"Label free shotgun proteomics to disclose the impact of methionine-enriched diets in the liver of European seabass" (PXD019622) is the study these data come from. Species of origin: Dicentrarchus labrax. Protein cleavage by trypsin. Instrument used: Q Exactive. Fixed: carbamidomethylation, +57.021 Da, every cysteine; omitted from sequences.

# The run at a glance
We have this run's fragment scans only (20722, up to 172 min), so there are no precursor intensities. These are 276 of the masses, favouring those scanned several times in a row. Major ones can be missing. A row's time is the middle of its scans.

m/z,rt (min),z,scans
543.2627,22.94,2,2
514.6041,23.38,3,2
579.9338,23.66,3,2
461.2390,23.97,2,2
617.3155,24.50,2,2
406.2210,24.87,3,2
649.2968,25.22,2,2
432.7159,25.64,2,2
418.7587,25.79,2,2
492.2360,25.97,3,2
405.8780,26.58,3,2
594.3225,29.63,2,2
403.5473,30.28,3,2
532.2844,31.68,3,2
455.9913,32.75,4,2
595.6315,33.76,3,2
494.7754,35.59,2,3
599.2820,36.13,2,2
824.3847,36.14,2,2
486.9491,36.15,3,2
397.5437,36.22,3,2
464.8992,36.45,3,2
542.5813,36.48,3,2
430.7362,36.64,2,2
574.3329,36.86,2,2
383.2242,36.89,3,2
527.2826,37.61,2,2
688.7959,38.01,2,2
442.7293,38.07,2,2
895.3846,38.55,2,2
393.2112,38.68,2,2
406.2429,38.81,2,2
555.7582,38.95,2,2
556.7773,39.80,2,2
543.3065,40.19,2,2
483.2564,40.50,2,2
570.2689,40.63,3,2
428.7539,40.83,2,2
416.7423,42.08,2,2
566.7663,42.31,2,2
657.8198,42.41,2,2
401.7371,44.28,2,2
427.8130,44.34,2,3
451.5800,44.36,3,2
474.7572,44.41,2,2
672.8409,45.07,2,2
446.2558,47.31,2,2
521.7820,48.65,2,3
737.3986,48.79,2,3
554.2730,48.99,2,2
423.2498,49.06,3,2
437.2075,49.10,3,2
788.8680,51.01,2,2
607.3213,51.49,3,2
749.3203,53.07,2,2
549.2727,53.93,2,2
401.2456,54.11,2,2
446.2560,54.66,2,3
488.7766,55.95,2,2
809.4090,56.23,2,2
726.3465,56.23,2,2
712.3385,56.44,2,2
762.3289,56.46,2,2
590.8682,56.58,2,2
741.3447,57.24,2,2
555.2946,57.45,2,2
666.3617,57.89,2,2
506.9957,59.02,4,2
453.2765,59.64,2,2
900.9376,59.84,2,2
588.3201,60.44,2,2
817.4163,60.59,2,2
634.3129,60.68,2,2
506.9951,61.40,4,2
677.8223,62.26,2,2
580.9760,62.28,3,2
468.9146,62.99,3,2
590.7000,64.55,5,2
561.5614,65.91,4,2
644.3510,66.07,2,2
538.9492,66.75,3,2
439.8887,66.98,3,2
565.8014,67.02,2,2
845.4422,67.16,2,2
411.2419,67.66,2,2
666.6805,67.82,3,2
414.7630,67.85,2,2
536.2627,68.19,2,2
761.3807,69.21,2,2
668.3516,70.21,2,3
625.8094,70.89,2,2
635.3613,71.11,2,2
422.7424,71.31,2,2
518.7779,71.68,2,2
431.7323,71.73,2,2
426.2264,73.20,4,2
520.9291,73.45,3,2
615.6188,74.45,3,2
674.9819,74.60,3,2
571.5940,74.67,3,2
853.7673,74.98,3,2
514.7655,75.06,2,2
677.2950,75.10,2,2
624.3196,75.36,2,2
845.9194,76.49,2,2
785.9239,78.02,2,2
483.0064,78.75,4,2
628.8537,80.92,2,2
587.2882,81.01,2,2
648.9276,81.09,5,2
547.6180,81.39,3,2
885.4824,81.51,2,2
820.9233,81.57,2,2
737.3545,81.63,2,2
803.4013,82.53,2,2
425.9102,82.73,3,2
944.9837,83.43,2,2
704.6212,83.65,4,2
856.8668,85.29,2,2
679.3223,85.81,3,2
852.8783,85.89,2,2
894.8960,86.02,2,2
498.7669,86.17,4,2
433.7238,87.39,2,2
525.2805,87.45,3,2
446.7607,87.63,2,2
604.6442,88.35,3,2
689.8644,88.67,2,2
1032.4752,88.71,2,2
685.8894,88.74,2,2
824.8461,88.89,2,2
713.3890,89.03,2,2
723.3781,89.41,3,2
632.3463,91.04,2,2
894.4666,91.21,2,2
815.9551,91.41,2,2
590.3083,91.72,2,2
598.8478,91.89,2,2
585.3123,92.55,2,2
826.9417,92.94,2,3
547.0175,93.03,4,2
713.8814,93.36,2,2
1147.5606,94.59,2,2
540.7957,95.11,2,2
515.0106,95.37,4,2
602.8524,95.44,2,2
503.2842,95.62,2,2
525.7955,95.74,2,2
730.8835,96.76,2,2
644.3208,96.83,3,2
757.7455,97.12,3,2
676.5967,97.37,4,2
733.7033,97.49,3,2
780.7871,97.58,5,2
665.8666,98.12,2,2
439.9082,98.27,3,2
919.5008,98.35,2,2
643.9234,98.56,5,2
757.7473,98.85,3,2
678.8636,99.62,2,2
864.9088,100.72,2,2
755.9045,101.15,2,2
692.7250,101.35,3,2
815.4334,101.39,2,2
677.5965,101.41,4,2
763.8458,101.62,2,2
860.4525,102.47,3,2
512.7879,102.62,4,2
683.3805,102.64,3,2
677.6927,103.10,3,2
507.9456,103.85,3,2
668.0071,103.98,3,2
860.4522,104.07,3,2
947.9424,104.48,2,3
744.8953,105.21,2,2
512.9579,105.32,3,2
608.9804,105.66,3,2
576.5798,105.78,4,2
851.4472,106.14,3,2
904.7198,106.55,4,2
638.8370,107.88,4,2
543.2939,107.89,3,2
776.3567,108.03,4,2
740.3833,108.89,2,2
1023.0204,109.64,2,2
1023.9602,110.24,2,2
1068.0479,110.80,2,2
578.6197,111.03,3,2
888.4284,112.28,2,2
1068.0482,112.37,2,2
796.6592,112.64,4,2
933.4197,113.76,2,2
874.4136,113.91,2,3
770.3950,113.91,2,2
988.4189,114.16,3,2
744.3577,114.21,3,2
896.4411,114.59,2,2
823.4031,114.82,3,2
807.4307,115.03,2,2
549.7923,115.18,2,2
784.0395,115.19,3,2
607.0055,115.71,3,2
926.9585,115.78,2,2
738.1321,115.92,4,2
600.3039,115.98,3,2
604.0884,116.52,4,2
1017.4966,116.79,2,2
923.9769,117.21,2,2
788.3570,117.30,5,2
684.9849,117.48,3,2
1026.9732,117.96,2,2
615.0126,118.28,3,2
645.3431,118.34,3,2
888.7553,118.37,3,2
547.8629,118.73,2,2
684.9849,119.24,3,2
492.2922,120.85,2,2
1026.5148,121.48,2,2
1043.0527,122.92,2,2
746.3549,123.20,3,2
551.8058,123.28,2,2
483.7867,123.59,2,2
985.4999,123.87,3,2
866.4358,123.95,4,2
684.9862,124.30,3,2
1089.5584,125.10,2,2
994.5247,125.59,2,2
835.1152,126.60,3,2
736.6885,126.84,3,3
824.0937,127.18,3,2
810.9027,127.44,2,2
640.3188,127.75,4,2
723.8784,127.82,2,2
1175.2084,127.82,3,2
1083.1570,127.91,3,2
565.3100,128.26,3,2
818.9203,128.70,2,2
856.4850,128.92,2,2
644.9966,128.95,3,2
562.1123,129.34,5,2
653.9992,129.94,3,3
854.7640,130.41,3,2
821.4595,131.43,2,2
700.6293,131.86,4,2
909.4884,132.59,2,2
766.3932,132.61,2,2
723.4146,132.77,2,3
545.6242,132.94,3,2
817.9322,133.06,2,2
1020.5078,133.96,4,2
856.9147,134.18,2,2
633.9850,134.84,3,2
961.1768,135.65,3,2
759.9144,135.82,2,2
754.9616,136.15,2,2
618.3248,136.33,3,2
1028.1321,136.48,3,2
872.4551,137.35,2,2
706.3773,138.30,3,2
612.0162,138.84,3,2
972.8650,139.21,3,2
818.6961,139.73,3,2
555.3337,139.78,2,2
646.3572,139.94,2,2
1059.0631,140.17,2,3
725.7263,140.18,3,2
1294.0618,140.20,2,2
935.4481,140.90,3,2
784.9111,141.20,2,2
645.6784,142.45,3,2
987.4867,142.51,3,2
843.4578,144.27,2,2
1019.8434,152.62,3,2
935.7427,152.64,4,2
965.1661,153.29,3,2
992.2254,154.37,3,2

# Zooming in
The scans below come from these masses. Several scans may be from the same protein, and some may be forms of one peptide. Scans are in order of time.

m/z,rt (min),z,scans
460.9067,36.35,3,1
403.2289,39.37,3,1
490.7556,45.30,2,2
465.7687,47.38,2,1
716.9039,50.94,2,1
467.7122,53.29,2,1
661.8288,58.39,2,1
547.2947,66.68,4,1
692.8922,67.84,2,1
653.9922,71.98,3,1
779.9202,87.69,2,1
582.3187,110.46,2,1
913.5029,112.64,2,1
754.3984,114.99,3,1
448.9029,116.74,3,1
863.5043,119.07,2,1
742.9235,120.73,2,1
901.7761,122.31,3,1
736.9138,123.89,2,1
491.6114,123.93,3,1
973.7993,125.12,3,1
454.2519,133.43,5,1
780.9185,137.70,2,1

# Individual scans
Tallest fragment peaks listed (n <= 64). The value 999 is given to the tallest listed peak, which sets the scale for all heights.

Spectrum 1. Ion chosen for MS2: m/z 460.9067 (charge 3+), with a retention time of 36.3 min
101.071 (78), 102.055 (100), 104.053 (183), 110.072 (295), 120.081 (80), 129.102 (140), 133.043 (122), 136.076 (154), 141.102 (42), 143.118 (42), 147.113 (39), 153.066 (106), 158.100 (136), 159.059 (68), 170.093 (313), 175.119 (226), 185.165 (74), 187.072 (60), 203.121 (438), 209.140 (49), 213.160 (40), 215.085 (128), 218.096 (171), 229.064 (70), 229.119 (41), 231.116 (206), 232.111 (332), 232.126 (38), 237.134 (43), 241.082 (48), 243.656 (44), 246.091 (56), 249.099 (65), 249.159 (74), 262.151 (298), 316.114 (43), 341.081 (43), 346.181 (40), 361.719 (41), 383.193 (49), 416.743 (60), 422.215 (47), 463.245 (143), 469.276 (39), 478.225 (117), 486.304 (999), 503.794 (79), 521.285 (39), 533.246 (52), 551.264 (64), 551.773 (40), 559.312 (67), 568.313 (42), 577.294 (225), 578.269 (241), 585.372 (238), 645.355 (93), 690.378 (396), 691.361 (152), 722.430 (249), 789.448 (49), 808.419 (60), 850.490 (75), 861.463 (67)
Top hit: NMEGVQHVPLTR - 99%
From: Proteasome subunit beta (psmb1, A0A8C4E9X1)
Fragment annotation:
101.071  Q immonium
102.055  E immonium
104.053  M immonium
110.072  H immonium
175.119  y1
218.096  a2
229.064  b2-NH3
243.656  y4^2+
246.091  b2
361.719  y6^2+
416.743  y7-H2O^2+
422.215  internal-GVQH
469.276  y4-NH3
486.304  y4
503.794  y9^2+
559.312  y10-H2O^2+
568.313  y10^2+
585.372  y5
722.430  y6
850.490  y7
Apparently also in the isolation window: MVIVTDSR (2+, m/z 460.75): b2 231.116, y2 262.151, y4 478.225, y5 577.294, y6 690.378, y7 789.448

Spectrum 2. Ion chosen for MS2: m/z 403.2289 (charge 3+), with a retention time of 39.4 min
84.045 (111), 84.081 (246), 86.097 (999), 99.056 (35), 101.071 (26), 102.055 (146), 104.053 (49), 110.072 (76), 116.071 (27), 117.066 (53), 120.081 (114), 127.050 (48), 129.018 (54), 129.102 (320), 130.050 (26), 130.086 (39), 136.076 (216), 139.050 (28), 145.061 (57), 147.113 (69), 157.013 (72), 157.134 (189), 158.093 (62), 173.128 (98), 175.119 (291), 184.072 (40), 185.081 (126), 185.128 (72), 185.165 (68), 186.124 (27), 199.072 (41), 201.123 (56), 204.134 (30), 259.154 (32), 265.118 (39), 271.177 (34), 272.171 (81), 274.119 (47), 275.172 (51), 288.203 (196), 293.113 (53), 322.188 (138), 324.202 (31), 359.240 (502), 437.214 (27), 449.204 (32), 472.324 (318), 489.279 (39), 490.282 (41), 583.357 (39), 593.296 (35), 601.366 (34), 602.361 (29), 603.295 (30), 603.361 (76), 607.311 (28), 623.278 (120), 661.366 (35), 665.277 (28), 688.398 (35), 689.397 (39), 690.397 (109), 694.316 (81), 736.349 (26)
Top hit: VKYESELAIR - 99%
From: Keratin 18a, tandem duplicate 1 (LOC127377292, A0A8P4KAR8) (or a close relative)
Fragment annotation:
84.045  E-H2O immonium
84.081  K-NH3 immonium
86.097  L/I immonium
102.055  E immonium
136.076  Y immonium
157.134  internal-LA-CO
158.093  y1-NH3
175.119  y1
185.128  internal-LA
265.118  internal-YE-CO
271.177  y2-NH3
288.203  y2
293.113  internal-YE
359.240  y3
472.324  y4
583.357  y5-H2O
601.366  y5
607.311  b5
688.398  y6
736.349  b6

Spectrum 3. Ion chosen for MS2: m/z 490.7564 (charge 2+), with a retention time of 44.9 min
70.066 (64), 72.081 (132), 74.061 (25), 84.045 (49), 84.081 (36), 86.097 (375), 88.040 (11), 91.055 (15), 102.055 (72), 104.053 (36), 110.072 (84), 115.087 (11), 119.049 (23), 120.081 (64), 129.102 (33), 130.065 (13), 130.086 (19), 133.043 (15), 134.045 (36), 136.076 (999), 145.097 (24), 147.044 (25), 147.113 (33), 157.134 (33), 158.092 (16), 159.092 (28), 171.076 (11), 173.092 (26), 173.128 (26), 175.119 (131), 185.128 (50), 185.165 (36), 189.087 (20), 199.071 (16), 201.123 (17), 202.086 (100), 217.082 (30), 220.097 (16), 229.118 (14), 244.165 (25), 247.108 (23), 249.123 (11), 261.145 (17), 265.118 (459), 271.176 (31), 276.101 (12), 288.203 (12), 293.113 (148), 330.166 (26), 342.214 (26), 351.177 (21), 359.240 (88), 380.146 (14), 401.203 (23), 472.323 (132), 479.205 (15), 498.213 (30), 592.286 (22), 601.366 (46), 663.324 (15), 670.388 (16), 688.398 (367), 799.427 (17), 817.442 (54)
Relative to scan 2, the neutral mass is about 227.17 Da lighter. Shared peaks include scan 2's y1, y2, y3, y4, y5 and y6. Shifted by that mass: that scan's b5 to 380.146 (b3 here).
Top hit: YESELAIR - 99%
From: Keratin 18a, tandem duplicate 1 (LOC127377292, A0A8P4KAR8) (or a close relative)
Fragment annotation:
84.045  E-H2O immonium
86.097  L/I immonium
102.055  E immonium
136.076  Y immonium
157.134  internal-LA-CO
158.092  y1-NH3
175.119  y1
185.128  internal-LA
189.087  internal-ES-CO
199.071  internal-ES-H2O
217.082  internal-ES
265.118  a2
271.176  y2-NH3
288.203  y2
293.113  b2
330.166  internal-SEL
342.214  y3-NH3
359.240  y3
380.146  b3
401.203  internal-SELA
472.323  y4
601.366  y5
670.388  y6-H2O
688.398  y6
799.427  y7-H2O
817.442  y7

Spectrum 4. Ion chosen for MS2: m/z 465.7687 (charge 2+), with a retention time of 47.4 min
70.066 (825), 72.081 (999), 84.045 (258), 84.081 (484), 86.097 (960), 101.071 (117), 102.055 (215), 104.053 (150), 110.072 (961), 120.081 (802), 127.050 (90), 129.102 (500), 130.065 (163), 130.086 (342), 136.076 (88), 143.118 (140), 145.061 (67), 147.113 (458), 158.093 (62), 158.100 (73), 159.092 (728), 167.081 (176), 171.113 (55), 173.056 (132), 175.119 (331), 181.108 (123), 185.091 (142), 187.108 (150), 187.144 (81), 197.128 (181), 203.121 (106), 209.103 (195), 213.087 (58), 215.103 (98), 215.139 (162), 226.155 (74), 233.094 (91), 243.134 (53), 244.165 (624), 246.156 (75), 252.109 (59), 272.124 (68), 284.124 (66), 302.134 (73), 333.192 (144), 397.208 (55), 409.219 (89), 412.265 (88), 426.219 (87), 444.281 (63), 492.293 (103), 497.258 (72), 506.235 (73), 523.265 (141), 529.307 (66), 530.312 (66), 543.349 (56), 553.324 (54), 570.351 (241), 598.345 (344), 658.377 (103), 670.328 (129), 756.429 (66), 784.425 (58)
Top hit: RVVGWWK - 85%
From: RETREG1-3/ARL6IP-like N-terminal reticulon-homology domain-containing protein (A0A8P4K5Q2)
Fragment annotation:
72.081  V immonium
84.081  K-NH3 immonium
129.102  y1-H2O
130.086  y1-NH3
147.113  y1
159.092  W immonium
333.192  y2
412.265  b4
570.351  a5
598.345  b5
756.429  a6
784.425  b6

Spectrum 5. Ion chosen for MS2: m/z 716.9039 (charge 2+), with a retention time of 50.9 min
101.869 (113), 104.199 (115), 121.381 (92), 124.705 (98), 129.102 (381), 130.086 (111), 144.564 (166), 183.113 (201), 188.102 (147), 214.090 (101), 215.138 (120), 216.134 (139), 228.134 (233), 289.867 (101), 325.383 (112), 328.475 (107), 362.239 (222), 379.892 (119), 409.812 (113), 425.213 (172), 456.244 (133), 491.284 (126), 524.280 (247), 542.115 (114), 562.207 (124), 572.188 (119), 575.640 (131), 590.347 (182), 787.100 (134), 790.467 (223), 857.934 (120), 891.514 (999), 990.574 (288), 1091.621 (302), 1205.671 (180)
Top hit: AGVNTVTSLVESKK - 99%
From: 60S ribosomal protein L7a (A0A8C4D8M6)
Fragment annotation:
129.102  y1-H2O
130.086  y1-NH3
216.134  internal-SK
228.134  b3
362.239  y3
425.213  b5-H2O
491.284  y4
524.280  b6-H2O
590.347  y5
790.467  y7
891.514  y8
990.574  y9
1091.621  y10
1205.671  y11

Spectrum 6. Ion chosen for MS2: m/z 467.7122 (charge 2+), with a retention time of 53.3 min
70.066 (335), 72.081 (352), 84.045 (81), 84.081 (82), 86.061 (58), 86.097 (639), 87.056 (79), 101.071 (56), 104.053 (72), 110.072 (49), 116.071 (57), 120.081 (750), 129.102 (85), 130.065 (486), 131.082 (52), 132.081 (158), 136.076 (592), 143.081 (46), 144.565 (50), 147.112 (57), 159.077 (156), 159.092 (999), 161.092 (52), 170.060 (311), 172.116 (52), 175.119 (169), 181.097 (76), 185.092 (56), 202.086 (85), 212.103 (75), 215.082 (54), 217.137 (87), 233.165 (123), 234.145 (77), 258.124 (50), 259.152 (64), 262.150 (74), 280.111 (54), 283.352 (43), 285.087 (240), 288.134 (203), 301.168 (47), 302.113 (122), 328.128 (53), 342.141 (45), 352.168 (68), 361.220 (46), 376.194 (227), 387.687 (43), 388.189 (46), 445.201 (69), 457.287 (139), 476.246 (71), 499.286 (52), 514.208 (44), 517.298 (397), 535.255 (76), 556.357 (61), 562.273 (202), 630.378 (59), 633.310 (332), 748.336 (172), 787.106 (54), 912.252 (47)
Top hit: WDAWNSR - 99%
From: Acyl-CoA binding domain containing 7 (A0A8C4I8X7)
Fragment annotation:
87.056  N immonium
159.092  W immonium
175.119  y1
262.150  y2
302.113  b2
376.194  y3
562.273  y4
633.310  y5
748.336  y6

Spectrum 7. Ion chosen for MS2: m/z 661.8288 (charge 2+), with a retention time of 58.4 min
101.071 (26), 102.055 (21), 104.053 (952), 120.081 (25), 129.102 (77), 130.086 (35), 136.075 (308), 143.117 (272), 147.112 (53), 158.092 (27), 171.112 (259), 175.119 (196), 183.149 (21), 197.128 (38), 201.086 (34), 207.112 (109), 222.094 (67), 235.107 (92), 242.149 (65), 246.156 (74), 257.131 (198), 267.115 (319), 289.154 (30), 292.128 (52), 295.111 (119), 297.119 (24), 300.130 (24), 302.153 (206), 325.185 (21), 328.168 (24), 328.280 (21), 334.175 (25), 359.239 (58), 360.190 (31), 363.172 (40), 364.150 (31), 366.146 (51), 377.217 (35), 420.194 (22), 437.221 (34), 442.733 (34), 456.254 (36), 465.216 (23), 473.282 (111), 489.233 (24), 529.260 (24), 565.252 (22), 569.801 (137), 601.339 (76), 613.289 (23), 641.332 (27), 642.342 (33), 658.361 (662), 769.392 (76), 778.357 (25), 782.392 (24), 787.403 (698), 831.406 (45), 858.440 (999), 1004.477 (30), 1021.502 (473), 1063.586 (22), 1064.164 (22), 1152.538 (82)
Top hit: GLMYAEGQNLAR - 99%
From: Cytosol aminopeptidase (lap3, A0A8P4GE50)
Fragment annotation:
101.071  Q immonium
102.055  E immonium
104.053  M immonium
136.075  Y immonium
143.117  a2
158.092  y1-NH3
171.112  b2
175.119  y1
201.086  internal-AE
207.112  internal-YA-CO
235.107  internal-YA
246.156  y2
267.115  internal-MY-CO
295.111  internal-MY
300.130  internal-GQN
302.153  b3
359.239  y3
364.150  internal-YAE
366.146  internal-MYA
437.221  a4
456.254  y4-NH3
465.216  b4
473.282  y4
601.339  y5
641.332  y6-NH3
658.361  y6
769.392  y7-H2O
787.403  y7
858.440  y8
1004.477  y9-NH3
1021.502  y9
1152.538  y10

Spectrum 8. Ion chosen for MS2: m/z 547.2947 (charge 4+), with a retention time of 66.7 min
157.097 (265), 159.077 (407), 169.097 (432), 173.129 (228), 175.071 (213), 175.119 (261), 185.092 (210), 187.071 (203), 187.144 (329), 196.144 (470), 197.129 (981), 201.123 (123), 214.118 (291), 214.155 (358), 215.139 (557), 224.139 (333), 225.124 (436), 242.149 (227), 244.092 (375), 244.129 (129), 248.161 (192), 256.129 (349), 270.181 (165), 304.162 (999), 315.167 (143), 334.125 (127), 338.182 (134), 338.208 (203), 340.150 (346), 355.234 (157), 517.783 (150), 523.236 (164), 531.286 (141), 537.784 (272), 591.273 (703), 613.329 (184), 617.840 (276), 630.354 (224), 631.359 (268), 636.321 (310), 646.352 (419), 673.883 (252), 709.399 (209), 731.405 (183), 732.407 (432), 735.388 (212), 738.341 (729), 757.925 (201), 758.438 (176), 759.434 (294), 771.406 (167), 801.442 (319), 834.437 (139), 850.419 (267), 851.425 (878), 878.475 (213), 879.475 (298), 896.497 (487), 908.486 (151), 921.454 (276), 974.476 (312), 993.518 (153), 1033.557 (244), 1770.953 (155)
Top hit: ELDAGVSPAISIHHLGNVGATK - 90%
From: Phosphorylase b kinase regulatory subunit (phka1a, A0A8C4HTU6)
Fragment annotation:
215.139  a2
225.124  b2-H2O
244.092  internal-DAG
244.129  internal-GVS
248.161  y2
256.129  internal-SPA
315.167  y7-NH3^2+
338.182  internal-SIH
340.150  b3-H2O
646.352  y7
673.883  y13^2+
709.399  y14^2+
757.925  y15^2+
759.434  y8
801.442  y16^2+
878.475  y9-H2O
896.497  y9
1033.557  y10
Apparently also in the isolation window: QLLFTADER (2+, m/z 546.79): y1 175.119, b2 242.149, y2 304.162, b3 355.234, y5 591.273, y6 738.341, y7 851.425

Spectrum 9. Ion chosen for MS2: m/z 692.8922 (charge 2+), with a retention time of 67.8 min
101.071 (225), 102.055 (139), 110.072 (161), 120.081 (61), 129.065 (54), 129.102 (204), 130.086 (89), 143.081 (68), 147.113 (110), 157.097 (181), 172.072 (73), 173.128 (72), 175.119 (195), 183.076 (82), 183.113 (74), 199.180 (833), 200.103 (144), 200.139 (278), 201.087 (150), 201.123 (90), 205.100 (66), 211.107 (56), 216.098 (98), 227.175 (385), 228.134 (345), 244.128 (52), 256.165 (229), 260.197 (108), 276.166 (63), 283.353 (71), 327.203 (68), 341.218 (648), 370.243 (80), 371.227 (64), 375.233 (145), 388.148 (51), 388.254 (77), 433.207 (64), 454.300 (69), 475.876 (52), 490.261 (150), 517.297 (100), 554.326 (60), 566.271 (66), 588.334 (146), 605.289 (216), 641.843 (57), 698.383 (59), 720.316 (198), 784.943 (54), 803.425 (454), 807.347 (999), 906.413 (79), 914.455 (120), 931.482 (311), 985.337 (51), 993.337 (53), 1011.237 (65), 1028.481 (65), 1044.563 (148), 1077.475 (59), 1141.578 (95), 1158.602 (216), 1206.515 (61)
Top hit: IINLQSQAEQLK - 99%
From: B30.2/SPRY domain-containing protein (si:ch211-14a17.10, A0A8P4GA14)
Fragment annotation:
101.071  Q immonium
102.055  E immonium
129.102  y1-H2O
130.086  y1-NH3
147.113  y1
183.076  internal-AE-H2O
199.180  a2
200.103  internal-QA
200.139  internal-IN-CO
201.087  internal-AE
216.098  internal-QS
227.175  b2
228.134  internal-IN
260.197  y2
341.218  b3
370.243  y3-H2O
371.227  y3-NH3
388.254  y3
454.300  b4
517.297  y4
588.334  y5
698.383  y6-H2O
803.425  y7
914.455  y8-NH3
931.482  y8
1044.563  y9
1141.578  y10-NH3
1158.602  y10

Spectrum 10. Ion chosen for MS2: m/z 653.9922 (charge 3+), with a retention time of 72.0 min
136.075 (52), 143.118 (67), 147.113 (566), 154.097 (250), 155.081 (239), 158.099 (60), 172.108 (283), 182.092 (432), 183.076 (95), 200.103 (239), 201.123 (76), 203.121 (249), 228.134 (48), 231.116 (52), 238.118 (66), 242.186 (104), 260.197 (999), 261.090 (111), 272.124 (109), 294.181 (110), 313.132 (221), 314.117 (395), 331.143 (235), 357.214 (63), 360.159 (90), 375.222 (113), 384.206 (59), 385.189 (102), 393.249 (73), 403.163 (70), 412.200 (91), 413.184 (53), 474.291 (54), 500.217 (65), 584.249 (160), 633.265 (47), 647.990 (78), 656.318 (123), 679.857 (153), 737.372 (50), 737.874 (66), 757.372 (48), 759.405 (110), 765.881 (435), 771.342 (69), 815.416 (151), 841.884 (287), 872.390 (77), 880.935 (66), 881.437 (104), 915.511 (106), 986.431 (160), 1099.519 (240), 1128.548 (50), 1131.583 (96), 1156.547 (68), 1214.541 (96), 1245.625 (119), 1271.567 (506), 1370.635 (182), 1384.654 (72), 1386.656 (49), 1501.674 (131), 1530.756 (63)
Top hit: QAMVGDINTDRPGMVDLK - 99%
From: Acyl-CoA binding domain containing 7 (A0A8C4I8X7)
Fragment annotation:
147.113  y1
155.081  internal-PG
172.108  a2
182.092  b2-H2O
183.076  b2-NH3
200.103  b2
203.121  internal-MV-CO
228.134  internal-IN
231.116  internal-MV
242.186  y2-H2O
260.197  y2
272.124  internal-VGD
313.132  b3-H2O
314.117  b3-NH3
331.143  b3
357.214  y3-H2O
375.222  y3
385.189  internal-PGMV
403.163  internal-MVGD
412.200  b4-H2O
413.184  b4-NH3
474.291  y4
500.217  internal-PGMVD
584.249  b6-H2O
647.990  parent-H2O^3+
679.857  y12^2+
737.372  y13^2+
737.874  y13^2+ iso1
757.372  y14-NH3^2+
759.405  y7
765.881  y14^2+
815.416  y15^2+
841.884  b16-H2O^2+
880.935  y16^2+
881.437  y16^2+ iso1
915.511  y8
1131.583  y10
1245.625  y11
1530.756  y14

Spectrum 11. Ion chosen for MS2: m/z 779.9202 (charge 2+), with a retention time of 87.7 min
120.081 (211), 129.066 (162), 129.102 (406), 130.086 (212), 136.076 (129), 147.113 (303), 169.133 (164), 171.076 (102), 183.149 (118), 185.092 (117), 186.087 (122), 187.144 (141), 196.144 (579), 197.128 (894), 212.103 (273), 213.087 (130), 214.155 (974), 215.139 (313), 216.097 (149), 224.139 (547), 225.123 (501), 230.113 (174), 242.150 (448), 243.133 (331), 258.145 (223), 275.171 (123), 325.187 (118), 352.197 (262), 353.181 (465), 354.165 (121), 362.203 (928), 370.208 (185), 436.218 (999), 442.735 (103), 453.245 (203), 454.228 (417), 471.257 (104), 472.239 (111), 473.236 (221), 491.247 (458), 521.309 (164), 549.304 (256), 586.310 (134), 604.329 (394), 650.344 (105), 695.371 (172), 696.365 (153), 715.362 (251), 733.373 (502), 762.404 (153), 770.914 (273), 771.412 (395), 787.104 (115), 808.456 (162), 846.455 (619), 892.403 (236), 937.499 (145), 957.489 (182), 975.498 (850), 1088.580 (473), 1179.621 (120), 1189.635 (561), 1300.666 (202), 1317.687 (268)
Top hit: QLQTLEIELESQK - 99%
From: Keratin 18a, tandem duplicate 1 (LOC127377292, A0A8P4KAR8) (or a close relative)
Fragment annotation:
129.102  y1-H2O
130.086  y1-NH3
147.113  y1
187.144  internal-TL-CO
197.128  internal-TL-H2O
212.103  internal-QT-H2O
214.155  a2
215.139  internal-TL
216.097  internal-SQ
224.139  b2-H2O
225.123  b2-NH3
230.113  internal-QT
242.150  b2
243.133  internal-LE
258.145  y2-NH3
275.171  y2
352.197  b3-H2O
353.181  b3-NH3
362.203  y3
370.208  b3
453.245  b4-H2O
454.228  b4-NH3
471.257  b4
472.239  internal-QTLE
473.236  y4-H2O
491.247  y4
604.329  y5
650.344  y11-H2O^2+
695.371  b6-H2O
715.362  y6-H2O
733.373  y6
770.914  parent-H2O^2+
771.412  parent-NH3^2+
808.456  b7-H2O
846.455  y7
937.499  b8-H2O
957.489  y8-H2O
975.498  y8
1088.580  y9
1179.621  b10-H2O
1189.635  y10
1300.666  y11-NH3
1317.687  y11

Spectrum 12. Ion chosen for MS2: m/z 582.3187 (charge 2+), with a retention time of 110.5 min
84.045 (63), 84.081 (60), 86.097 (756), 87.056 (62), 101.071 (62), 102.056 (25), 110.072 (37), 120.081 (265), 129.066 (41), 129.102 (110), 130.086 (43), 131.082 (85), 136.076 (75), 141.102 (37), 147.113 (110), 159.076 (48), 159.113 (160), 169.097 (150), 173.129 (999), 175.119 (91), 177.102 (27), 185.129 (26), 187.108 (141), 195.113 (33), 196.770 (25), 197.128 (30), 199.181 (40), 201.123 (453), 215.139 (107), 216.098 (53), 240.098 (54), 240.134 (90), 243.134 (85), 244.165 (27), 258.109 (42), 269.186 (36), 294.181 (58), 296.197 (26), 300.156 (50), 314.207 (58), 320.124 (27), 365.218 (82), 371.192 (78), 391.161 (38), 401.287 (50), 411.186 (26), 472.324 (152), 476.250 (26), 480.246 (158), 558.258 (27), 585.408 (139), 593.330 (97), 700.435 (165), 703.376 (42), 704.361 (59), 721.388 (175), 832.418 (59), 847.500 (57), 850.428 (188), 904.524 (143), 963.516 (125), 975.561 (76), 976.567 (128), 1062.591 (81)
Top hit: SLLEQIDAFK - 99%
From: HBS1-like protein (A0A8C4E673)
Fragment annotation:
84.045  E-H2O immonium
84.081  K-NH3 immonium
86.097  L/I immonium
101.071  Q immonium
102.056  E immonium
120.081  F immonium
129.102  y1-H2O
130.086  y1-NH3
147.113  y1
173.129  a2
201.123  b2
215.139  internal-LE-CO
240.098  internal-EQ-H2O
243.134  internal-LE
258.109  internal-EQ
294.181  y2
296.197  b3-H2O
300.156  internal-IDA
314.207  b3
365.218  y3
371.192  internal-LEQ
480.246  y4
593.330  y5
703.376  y6-H2O
704.361  y6-NH3
721.388  y6
832.418  y7-H2O
850.428  y7
963.516  y8
Apparently also in the isolation window: VSAGFDIALLR (2+, m/z 581.34): y1 175.119, b2 187.108, y3 401.287, y4 472.324, y5 585.408, y6 700.435, y7 847.500, y8 904.524, y9 975.561, y10 1062.591

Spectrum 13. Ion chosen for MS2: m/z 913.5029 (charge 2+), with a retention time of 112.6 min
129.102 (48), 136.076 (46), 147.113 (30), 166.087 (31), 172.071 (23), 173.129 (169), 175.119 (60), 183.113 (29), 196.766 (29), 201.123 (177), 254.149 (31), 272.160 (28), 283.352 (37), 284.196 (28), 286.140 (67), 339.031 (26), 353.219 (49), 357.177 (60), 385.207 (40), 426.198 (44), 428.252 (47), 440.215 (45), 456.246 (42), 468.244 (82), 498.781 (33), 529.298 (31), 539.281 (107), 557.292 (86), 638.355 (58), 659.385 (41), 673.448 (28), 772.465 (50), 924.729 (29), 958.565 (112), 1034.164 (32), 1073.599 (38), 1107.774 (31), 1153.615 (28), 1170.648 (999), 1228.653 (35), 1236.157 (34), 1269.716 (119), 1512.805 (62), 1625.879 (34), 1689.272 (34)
Top hit: TVLGDAVPDSVLTQAAIR - 99%
From: HBS1-like protein (A0A8C4E673)
Fragment annotation:
173.129  a2
175.119  y1
183.113  b2-H2O
201.123  b2
286.140  internal-LGD
353.219  b4-H2O
357.177  internal-LGDA
385.207  internal-VLGD
468.244  b5-H2O
529.298  a6
539.281  b6-H2O
557.292  b6
638.355  b7-H2O
659.385  y6
772.465  y7
958.565  y9
1073.599  y10
1153.615  y11-NH3
1170.648  y11
1269.716  y12
1512.805  y15
1625.879  y16

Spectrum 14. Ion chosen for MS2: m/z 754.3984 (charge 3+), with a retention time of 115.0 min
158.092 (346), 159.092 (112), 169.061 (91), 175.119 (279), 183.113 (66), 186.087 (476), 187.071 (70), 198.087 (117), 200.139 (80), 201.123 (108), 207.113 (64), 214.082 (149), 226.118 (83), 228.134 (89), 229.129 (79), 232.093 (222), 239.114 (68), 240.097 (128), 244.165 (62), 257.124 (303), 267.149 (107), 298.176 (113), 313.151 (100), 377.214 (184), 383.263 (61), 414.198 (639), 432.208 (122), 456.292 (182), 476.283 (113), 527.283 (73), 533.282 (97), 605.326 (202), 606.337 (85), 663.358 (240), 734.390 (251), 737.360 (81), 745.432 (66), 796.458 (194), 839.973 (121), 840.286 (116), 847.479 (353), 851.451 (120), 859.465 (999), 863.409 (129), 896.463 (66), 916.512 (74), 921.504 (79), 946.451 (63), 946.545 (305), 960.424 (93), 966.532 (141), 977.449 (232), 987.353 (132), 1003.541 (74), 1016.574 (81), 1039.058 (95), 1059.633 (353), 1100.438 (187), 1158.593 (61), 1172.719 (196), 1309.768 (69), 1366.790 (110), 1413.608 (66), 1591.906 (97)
Top hit: NAAYYSPQGHILVLAGFGNLR - 99%
From: Eukaryotic translation initiation factor 2A (eif2a, A0A8C4GH77)
Fragment annotation:
158.092  a2
169.061  b2-NH3
175.119  y1
186.087  b2
200.139  internal-NL-CO
226.118  internal-PQ
228.134  internal-NL
229.129  a3
239.114  b3-H2O
240.097  b3-NH3
257.124  b3
313.151  internal-SPQ
533.282  internal-PQGHI
606.337  y5
663.358  y6
734.390  y7
796.458  y15^2+
839.973  y16^2+
847.479  y8
921.504  y17^2+
946.545  y9
1059.633  y10
1172.719  y11
1309.768  y12
1366.790  y13
1591.906  y15

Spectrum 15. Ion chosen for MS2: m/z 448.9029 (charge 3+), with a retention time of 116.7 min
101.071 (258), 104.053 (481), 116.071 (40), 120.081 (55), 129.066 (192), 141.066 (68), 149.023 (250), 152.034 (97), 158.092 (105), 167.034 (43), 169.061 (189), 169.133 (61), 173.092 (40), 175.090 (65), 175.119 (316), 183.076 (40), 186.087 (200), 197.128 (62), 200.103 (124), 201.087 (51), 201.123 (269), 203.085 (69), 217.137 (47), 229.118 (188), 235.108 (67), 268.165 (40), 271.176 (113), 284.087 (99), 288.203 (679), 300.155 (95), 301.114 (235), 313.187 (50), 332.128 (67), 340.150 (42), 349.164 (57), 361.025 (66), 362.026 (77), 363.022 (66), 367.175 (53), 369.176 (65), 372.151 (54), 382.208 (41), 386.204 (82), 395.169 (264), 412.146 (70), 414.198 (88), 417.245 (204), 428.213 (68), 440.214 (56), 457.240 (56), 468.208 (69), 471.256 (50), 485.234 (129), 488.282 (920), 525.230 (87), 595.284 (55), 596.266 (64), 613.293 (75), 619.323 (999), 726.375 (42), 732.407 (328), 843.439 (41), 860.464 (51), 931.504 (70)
Top hit: GQDLAQIMAEIR - 99%
From: Keratin 18a, tandem duplicate 1 (LOC127377292, A0A8P4KAR8) (or a close relative)
Fragment annotation:
101.071  Q immonium
104.053  M immonium
158.092  a2
169.061  b2-NH3
173.092  internal-AE-CO
175.090  internal-MA-CO
175.119  y1
183.076  internal-AE-H2O
186.087  b2
200.103  internal-AQ
201.087  internal-AE
201.123  internal-DL-CO
203.085  internal-MA
229.118  internal-DL
271.176  y2-NH3
284.087  b3-NH3
288.203  y2
300.155  internal-DLA
301.114  b3
313.187  internal-LAQ
332.128  internal-MAE
386.204  a4
414.198  b4
417.245  y3
428.213  internal-QDLA
457.240  a5
468.208  b5-NH3
471.256  y4-NH3
485.234  b5
488.282  y4
595.284  b6-H2O
596.266  b6-NH3
613.293  b6
619.323  y5
726.375  b7
732.407  y6
843.439  y7-NH3
860.464  y7
931.504  y8

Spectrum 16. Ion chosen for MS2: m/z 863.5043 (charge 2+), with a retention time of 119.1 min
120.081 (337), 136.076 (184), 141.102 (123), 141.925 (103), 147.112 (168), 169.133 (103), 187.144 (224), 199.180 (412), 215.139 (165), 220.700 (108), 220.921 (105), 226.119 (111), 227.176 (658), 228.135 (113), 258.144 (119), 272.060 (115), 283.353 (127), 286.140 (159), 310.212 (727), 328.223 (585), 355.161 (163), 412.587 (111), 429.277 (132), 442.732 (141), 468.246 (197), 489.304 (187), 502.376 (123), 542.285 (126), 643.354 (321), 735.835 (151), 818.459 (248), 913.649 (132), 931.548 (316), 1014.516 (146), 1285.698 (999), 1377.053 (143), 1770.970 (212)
Top hit: unidentified

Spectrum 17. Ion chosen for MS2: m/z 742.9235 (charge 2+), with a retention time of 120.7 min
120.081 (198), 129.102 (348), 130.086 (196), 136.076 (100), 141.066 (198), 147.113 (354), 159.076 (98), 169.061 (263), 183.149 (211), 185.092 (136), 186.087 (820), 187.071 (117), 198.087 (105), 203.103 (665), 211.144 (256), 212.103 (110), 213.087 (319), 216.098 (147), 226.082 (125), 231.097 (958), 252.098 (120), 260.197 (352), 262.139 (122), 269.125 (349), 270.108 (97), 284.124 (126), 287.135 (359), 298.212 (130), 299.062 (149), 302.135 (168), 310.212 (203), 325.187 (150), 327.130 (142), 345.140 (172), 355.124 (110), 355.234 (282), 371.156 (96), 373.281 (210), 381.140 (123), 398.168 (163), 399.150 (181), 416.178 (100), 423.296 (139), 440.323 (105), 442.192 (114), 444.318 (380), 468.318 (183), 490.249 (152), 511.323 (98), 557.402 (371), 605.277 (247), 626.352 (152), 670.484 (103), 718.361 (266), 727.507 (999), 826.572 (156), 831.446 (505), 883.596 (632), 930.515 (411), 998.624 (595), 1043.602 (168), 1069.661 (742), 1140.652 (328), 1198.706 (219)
Top hit: ANTEADGVGIIALLK - 90%
From: ADP-sugar pyrophosphatase (nudt5, A0A8C4HKX2)
Fragment annotation:
129.102  y1-H2O
130.086  y1-NH3
147.113  y1
159.076  internal-AD-CO
169.061  b2-NH3
186.087  b2
187.071  internal-AD
198.087  internal-NT-H2O
216.098  internal-NT
260.197  y2
269.125  b3-H2O
270.108  b3-NH3
284.124  internal-TEA-H2O
287.135  b3
298.212  internal-IIA
302.135  internal-TEA
355.234  internal-GIIA
373.281  y3
398.168  b4-H2O
399.150  b4-NH3
416.178  b4
444.318  y4
557.402  y5
670.484  y6
727.507  y7
826.572  y8
883.596  y9
998.624  y10
1069.661  y11
1198.706  y12
Apparently also in the isolation window: TENPLVLIDEVDK (2+, m/z 742.90): b2 231.097, y2 262.139, b3 345.140, b4 442.192, y4 490.249, y5 605.277, y6 718.361, y7 831.446, y8 930.515, y9 1043.602, y10 1140.652

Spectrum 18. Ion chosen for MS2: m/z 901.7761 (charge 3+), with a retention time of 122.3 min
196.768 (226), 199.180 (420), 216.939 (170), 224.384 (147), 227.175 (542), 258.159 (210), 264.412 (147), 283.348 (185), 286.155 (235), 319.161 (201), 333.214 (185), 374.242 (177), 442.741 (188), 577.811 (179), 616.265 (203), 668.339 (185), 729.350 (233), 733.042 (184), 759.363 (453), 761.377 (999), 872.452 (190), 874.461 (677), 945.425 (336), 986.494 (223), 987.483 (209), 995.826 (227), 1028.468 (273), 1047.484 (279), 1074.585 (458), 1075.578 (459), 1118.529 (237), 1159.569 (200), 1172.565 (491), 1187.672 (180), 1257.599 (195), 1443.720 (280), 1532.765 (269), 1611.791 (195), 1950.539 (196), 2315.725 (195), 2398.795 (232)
Top hit: TRDQDLTDTITGTLWNLSSHDSVK - 90%
From: Catenin (cadherin-associated protein), delta 1 (A0A8C4H626)
Fragment annotation:
258.159  b2
333.214  y3
616.265  b5
729.350  b6
759.363  y7
872.452  y8
945.425  b8
986.494  y9
1028.468  b9-H2O
1159.569  b10
1172.565  y10
1443.720  y13
Apparently also in the isolation window: IIFPTSEDKDQELITVIGTEEAVR (3+, m/z 901.81): b2 227.175, b3 374.242, y7 761.377, y8 874.461, y10 1074.585

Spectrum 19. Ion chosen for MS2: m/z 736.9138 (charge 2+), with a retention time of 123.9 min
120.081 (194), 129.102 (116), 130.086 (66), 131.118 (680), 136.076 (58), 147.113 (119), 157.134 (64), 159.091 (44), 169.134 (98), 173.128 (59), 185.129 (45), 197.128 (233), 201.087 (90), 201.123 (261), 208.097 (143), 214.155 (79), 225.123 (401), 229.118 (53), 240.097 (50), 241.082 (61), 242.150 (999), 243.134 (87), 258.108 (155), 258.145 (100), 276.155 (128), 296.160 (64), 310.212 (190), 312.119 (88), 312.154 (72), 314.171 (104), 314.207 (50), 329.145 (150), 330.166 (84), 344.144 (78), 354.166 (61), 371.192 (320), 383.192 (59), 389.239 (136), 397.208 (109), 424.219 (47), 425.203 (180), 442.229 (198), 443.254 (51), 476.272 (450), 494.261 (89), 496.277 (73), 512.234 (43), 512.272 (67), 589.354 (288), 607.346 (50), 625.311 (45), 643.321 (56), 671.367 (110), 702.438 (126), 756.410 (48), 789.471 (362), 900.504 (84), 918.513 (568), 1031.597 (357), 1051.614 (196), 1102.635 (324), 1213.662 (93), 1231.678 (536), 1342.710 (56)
Top hit: LQEAIESLLSLEK - 99%
From: 26S proteasome non-ATPase regulatory subunit 12 (psmd12, A0A8C4HCX3)
Fragment annotation:
129.102  y1-H2O
130.086  y1-NH3
147.113  y1
157.134  internal-AI-CO
173.128  internal-SL-CO
185.129  internal-AI
201.087  internal-EA
201.123  internal-SL
214.155  a2
225.123  b2-NH3
240.097  internal-QE-H2O
242.150  b2
243.134  internal-IE
258.108  internal-QE
258.145  y2-H2O
276.155  y2
296.160  internal-EAI-H2O
312.154  internal-IES-H2O
314.171  internal-EAI
314.207  internal-SLL
329.145  internal-QEA
330.166  internal-IES
354.166  b3-NH3
371.192  b3
389.239  y3
424.219  b4-H2O
425.203  b4-NH3
442.229  b4
476.272  y4
589.354  y5
671.367  y12-H2O^2+
702.438  y6
789.471  y7
900.504  y8-H2O
918.513  y8
1031.597  y9
1102.635  y10
1213.662  y11-H2O
1231.678  y11
1342.710  y12-NH3

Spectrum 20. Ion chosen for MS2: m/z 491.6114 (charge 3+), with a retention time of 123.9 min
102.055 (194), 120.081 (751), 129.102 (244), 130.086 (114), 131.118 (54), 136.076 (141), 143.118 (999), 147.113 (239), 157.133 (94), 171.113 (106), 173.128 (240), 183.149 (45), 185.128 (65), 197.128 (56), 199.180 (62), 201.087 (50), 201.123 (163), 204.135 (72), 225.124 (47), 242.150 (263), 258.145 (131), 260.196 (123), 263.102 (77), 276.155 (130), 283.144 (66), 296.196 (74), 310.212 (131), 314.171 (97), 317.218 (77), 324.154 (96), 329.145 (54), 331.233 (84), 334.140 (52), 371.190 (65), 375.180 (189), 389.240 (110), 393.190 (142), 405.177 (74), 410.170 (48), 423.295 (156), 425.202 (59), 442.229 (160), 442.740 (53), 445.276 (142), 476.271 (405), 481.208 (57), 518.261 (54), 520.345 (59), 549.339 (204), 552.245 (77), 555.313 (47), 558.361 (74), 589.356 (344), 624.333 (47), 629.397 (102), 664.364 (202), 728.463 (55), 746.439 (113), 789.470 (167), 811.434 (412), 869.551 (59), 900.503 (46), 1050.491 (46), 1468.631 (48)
Same neutral mass as scan 19, at another charge and at about the same time. Shared peaks include scan 19's b3, b4, y1, y2, y3, y4, y5 and y7.
Top hit: LQEAIESLLSLEK - 99%
From: 26S proteasome non-ATPase regulatory subunit 12 (psmd12, A0A8C4HCX3)
Fragment annotation:
102.055  E immonium
129.102  y1-H2O
130.086  y1-NH3
147.113  y1
225.124  b2-NH3
242.150  b2
258.145  y2-H2O
276.155  y2
314.171  internal-EAI
329.145  internal-QEA
371.190  b3
389.240  y3
425.202  b4-NH3
442.229  b4
476.271  y4
555.313  b5
589.356  y5
789.470  y7
900.503  y8-H2O

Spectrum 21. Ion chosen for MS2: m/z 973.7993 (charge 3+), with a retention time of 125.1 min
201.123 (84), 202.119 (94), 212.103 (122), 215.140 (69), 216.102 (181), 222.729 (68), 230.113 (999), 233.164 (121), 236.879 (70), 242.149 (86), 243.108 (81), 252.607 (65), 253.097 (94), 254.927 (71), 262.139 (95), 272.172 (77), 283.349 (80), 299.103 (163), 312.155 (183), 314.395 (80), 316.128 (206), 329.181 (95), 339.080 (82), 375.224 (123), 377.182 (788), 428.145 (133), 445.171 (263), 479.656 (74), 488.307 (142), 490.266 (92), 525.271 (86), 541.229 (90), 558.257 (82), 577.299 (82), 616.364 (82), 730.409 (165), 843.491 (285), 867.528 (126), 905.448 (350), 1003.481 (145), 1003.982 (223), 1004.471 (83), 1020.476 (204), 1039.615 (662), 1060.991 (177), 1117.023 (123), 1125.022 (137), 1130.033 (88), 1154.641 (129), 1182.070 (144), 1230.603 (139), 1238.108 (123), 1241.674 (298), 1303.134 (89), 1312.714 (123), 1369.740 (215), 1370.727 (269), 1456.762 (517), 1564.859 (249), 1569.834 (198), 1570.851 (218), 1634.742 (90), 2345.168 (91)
Top hit: WEELLQDGTQVSRDELDWSTNELR - 90%
From: Syntaxin 10 (LOC127354110, A0A8C4E6T1)
Fragment annotation:
316.128  b2
445.171  b3
558.257  b4
905.448  y7
1003.481  y17^2+
1003.982  y17^2+ iso1
1020.476  y8
1060.991  y18^2+
1125.022  y19^2+
1238.108  y21^2+

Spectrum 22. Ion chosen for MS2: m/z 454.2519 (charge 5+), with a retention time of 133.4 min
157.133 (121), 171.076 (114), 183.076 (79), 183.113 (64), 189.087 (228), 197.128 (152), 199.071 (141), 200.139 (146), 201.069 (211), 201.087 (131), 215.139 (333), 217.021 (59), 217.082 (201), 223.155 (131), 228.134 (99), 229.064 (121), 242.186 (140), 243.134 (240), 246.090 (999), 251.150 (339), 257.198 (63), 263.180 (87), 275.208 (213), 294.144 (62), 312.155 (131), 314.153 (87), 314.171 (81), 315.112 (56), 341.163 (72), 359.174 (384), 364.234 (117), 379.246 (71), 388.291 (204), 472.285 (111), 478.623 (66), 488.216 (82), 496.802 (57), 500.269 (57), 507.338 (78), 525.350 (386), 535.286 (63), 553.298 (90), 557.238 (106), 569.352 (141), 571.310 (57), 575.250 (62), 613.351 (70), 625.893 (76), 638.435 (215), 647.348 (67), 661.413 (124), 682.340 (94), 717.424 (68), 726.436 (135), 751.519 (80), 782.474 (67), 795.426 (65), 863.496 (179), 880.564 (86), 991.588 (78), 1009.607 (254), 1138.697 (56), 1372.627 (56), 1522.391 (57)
Top hit: MNLESEIEALKEELIHLKK - 99%
From: Keratin 18a, tandem duplicate 1 (LOC127377292, A0A8P4KAR8) (or a close relative)
Fragment annotation:
183.076  internal-EA-H2O
189.087  internal-ES-CO
199.071  internal-ES-H2O
200.139  internal-NL-CO
201.087  internal-EA
215.139  internal-LE-CO
217.082  internal-ES
223.155  internal-IH-CO
228.134  internal-NL
229.064  b2-NH3
242.186  internal-LK
243.134  internal-LE
246.090  b2
251.150  internal-IH
257.198  y2-H2O
263.180  y4^2+
275.208  y2
314.171  internal-IEA
341.163  b3-H2O
359.174  b3
364.234  internal-LIH
379.246  internal-HLK
388.291  y3
488.216  b4
500.269  internal-LKEE
507.338  y4-H2O
525.350  y4
557.238  b5-H2O
569.352  y9^2+
575.250  b5
625.893  y10^2+
638.435  y5
661.413  y11^2+
717.424  y12-NH3^2+
751.519  y6
782.474  y13^2+
880.564  y7
991.588  y8-H2O
1009.607  y8

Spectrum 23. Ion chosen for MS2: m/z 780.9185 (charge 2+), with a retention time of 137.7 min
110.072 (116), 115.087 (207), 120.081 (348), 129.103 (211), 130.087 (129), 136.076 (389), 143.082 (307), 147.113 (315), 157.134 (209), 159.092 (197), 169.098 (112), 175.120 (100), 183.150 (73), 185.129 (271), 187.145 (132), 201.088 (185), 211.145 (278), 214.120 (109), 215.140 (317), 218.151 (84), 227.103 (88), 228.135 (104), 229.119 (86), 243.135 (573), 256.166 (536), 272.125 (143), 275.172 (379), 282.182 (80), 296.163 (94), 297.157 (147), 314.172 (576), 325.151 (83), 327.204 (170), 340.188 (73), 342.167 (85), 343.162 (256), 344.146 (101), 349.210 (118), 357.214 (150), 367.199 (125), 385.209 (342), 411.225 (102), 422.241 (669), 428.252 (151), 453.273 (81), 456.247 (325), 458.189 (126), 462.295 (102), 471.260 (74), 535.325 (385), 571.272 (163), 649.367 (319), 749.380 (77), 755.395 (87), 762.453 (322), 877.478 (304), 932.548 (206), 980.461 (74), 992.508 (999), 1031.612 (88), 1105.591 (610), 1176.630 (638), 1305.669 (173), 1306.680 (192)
Top hit: AALEALDDLNLFGAK - 99%
From: Phosphorylase b kinase regulatory subunit (phka1a, A0A8C4HTU6)
Fragment annotation:
115.087  a2
120.081  F immonium
129.103  y1-H2O
130.087  y1-NH3
143.082  b2
147.113  y1
157.134  internal-AL-CO
185.129  internal-AL
201.088  internal-EA
215.140  internal-LE-CO
218.151  y2
228.135  internal-LN
229.119  internal-LD
243.135  internal-LE
256.166  b3
275.172  y3
296.163  internal-ALE-H2O
314.172  internal-ALE
343.162  internal-DLN
344.146  internal-LDD
357.214  a4
367.199  b4-H2O
385.209  b4
422.241  y4
428.252  a5
456.247  b5
458.189  internal-DDLN
535.325  y5
649.367  y6
762.453  y7
877.478  y8
992.508  y9
1105.591  y10
1176.630  y11
1305.669  y12
1306.680  y12 iso1

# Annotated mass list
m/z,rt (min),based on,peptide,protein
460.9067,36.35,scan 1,NMEGVQHVPLTR,psmb1
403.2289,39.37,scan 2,VKYESELAIR,"Keratin 18a, tandem duplicate 1 (A0A8P4KAR8) (or a close relative)"
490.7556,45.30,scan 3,YESELAIR,"Keratin 18a, tandem duplicate 1 (A0A8P4KAR8) (or a close relative)"
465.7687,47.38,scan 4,RVVGWWK,RETREG1-3/ARL6IP-like N-terminal reticulon-homology domain-containing protein (A0A8P4K5Q2)
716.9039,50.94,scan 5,AGVNTVTSLVESKK,60S ribosomal protein L7a (A0A8C4D8M6)
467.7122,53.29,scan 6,WDAWNSR,Acyl-CoA binding domain containing 7 (A0A8C4I8X7)
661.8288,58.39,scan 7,GLMYAEGQNLAR,lap3
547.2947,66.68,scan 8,ELDAGVSPAISIHHLGNVGATK,phka1a
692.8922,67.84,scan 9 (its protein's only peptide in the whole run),IINLQSQAEQLK,si:ch211-14a17.10 (rests on one peptide)
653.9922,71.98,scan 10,QAMVGDINTDRPGMVDLK,Acyl-CoA binding domain containing 7 (A0A8C4I8X7)
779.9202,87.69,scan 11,QLQTLEIELESQK,"Keratin 18a, tandem duplicate 1 (A0A8P4KAR8) (or a close relative)"
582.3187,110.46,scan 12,SLLEQIDAFK,HBS1-like protein (A0A8C4E673)
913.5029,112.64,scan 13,TVLGDAVPDSVLTQAAIR,HBS1-like protein (A0A8C4E673)
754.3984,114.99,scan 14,NAAYYSPQGHILVLAGFGNLR,eif2a
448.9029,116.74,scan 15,GQDLAQIMAEIR,"Keratin 18a, tandem duplicate 1 (A0A8P4KAR8) (or a close relative)"
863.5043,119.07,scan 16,no label,-
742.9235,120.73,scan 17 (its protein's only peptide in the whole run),ANTEADGVGIIALLK,nudt5 (rests on one peptide)
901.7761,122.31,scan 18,TRDQDLTDTITGTLWNLSSHDSVK,"Catenin (cadherin-associated protein), delta 1 (A0A8C4H626)"
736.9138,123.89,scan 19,LQEAIESLLSLEK,psmd12
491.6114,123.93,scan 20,LQEAIESLLSLEK,psmd12
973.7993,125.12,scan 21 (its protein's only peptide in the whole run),WEELLQDGTQVSRDELDWSTNELR,Syntaxin 10 (A0A8C4E6T1) (rests on one peptide)
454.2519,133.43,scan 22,MNLESEIEALKEELIHLKK,"Keratin 18a, tandem duplicate 1 (A0A8P4KAR8) (or a close relative)"
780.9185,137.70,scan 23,AALEALDDLNLFGAK,phka1a

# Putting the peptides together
- Scans 2, 3, 11, 15 and 22: 5 peptides of Keratin 18a, tandem duplicate 1 (LOC127377292, A0A8P4KAR8). These scans cover residues 172-181, 203-221, 248-259 and 308-320 of its 433 residues.
- Scans 6 and 10: 2 peptides of Acyl-CoA binding domain containing 7 (A0A8C4I8X7). These scans cover residues 37-54 and 59-65 of its 90 residues.
- Scans 8 and 23: 2 peptides of Phosphorylase b kinase regulatory subunit (phka1a, A0A8C4HTU6). These scans cover residues 207-221 and 971-992 of its 1276 residues.
- Scans 12 and 13: 2 peptides of HBS1-like protein (A0A8C4E673). These scans cover residues 93-110 and 486-495 of its 700 residues.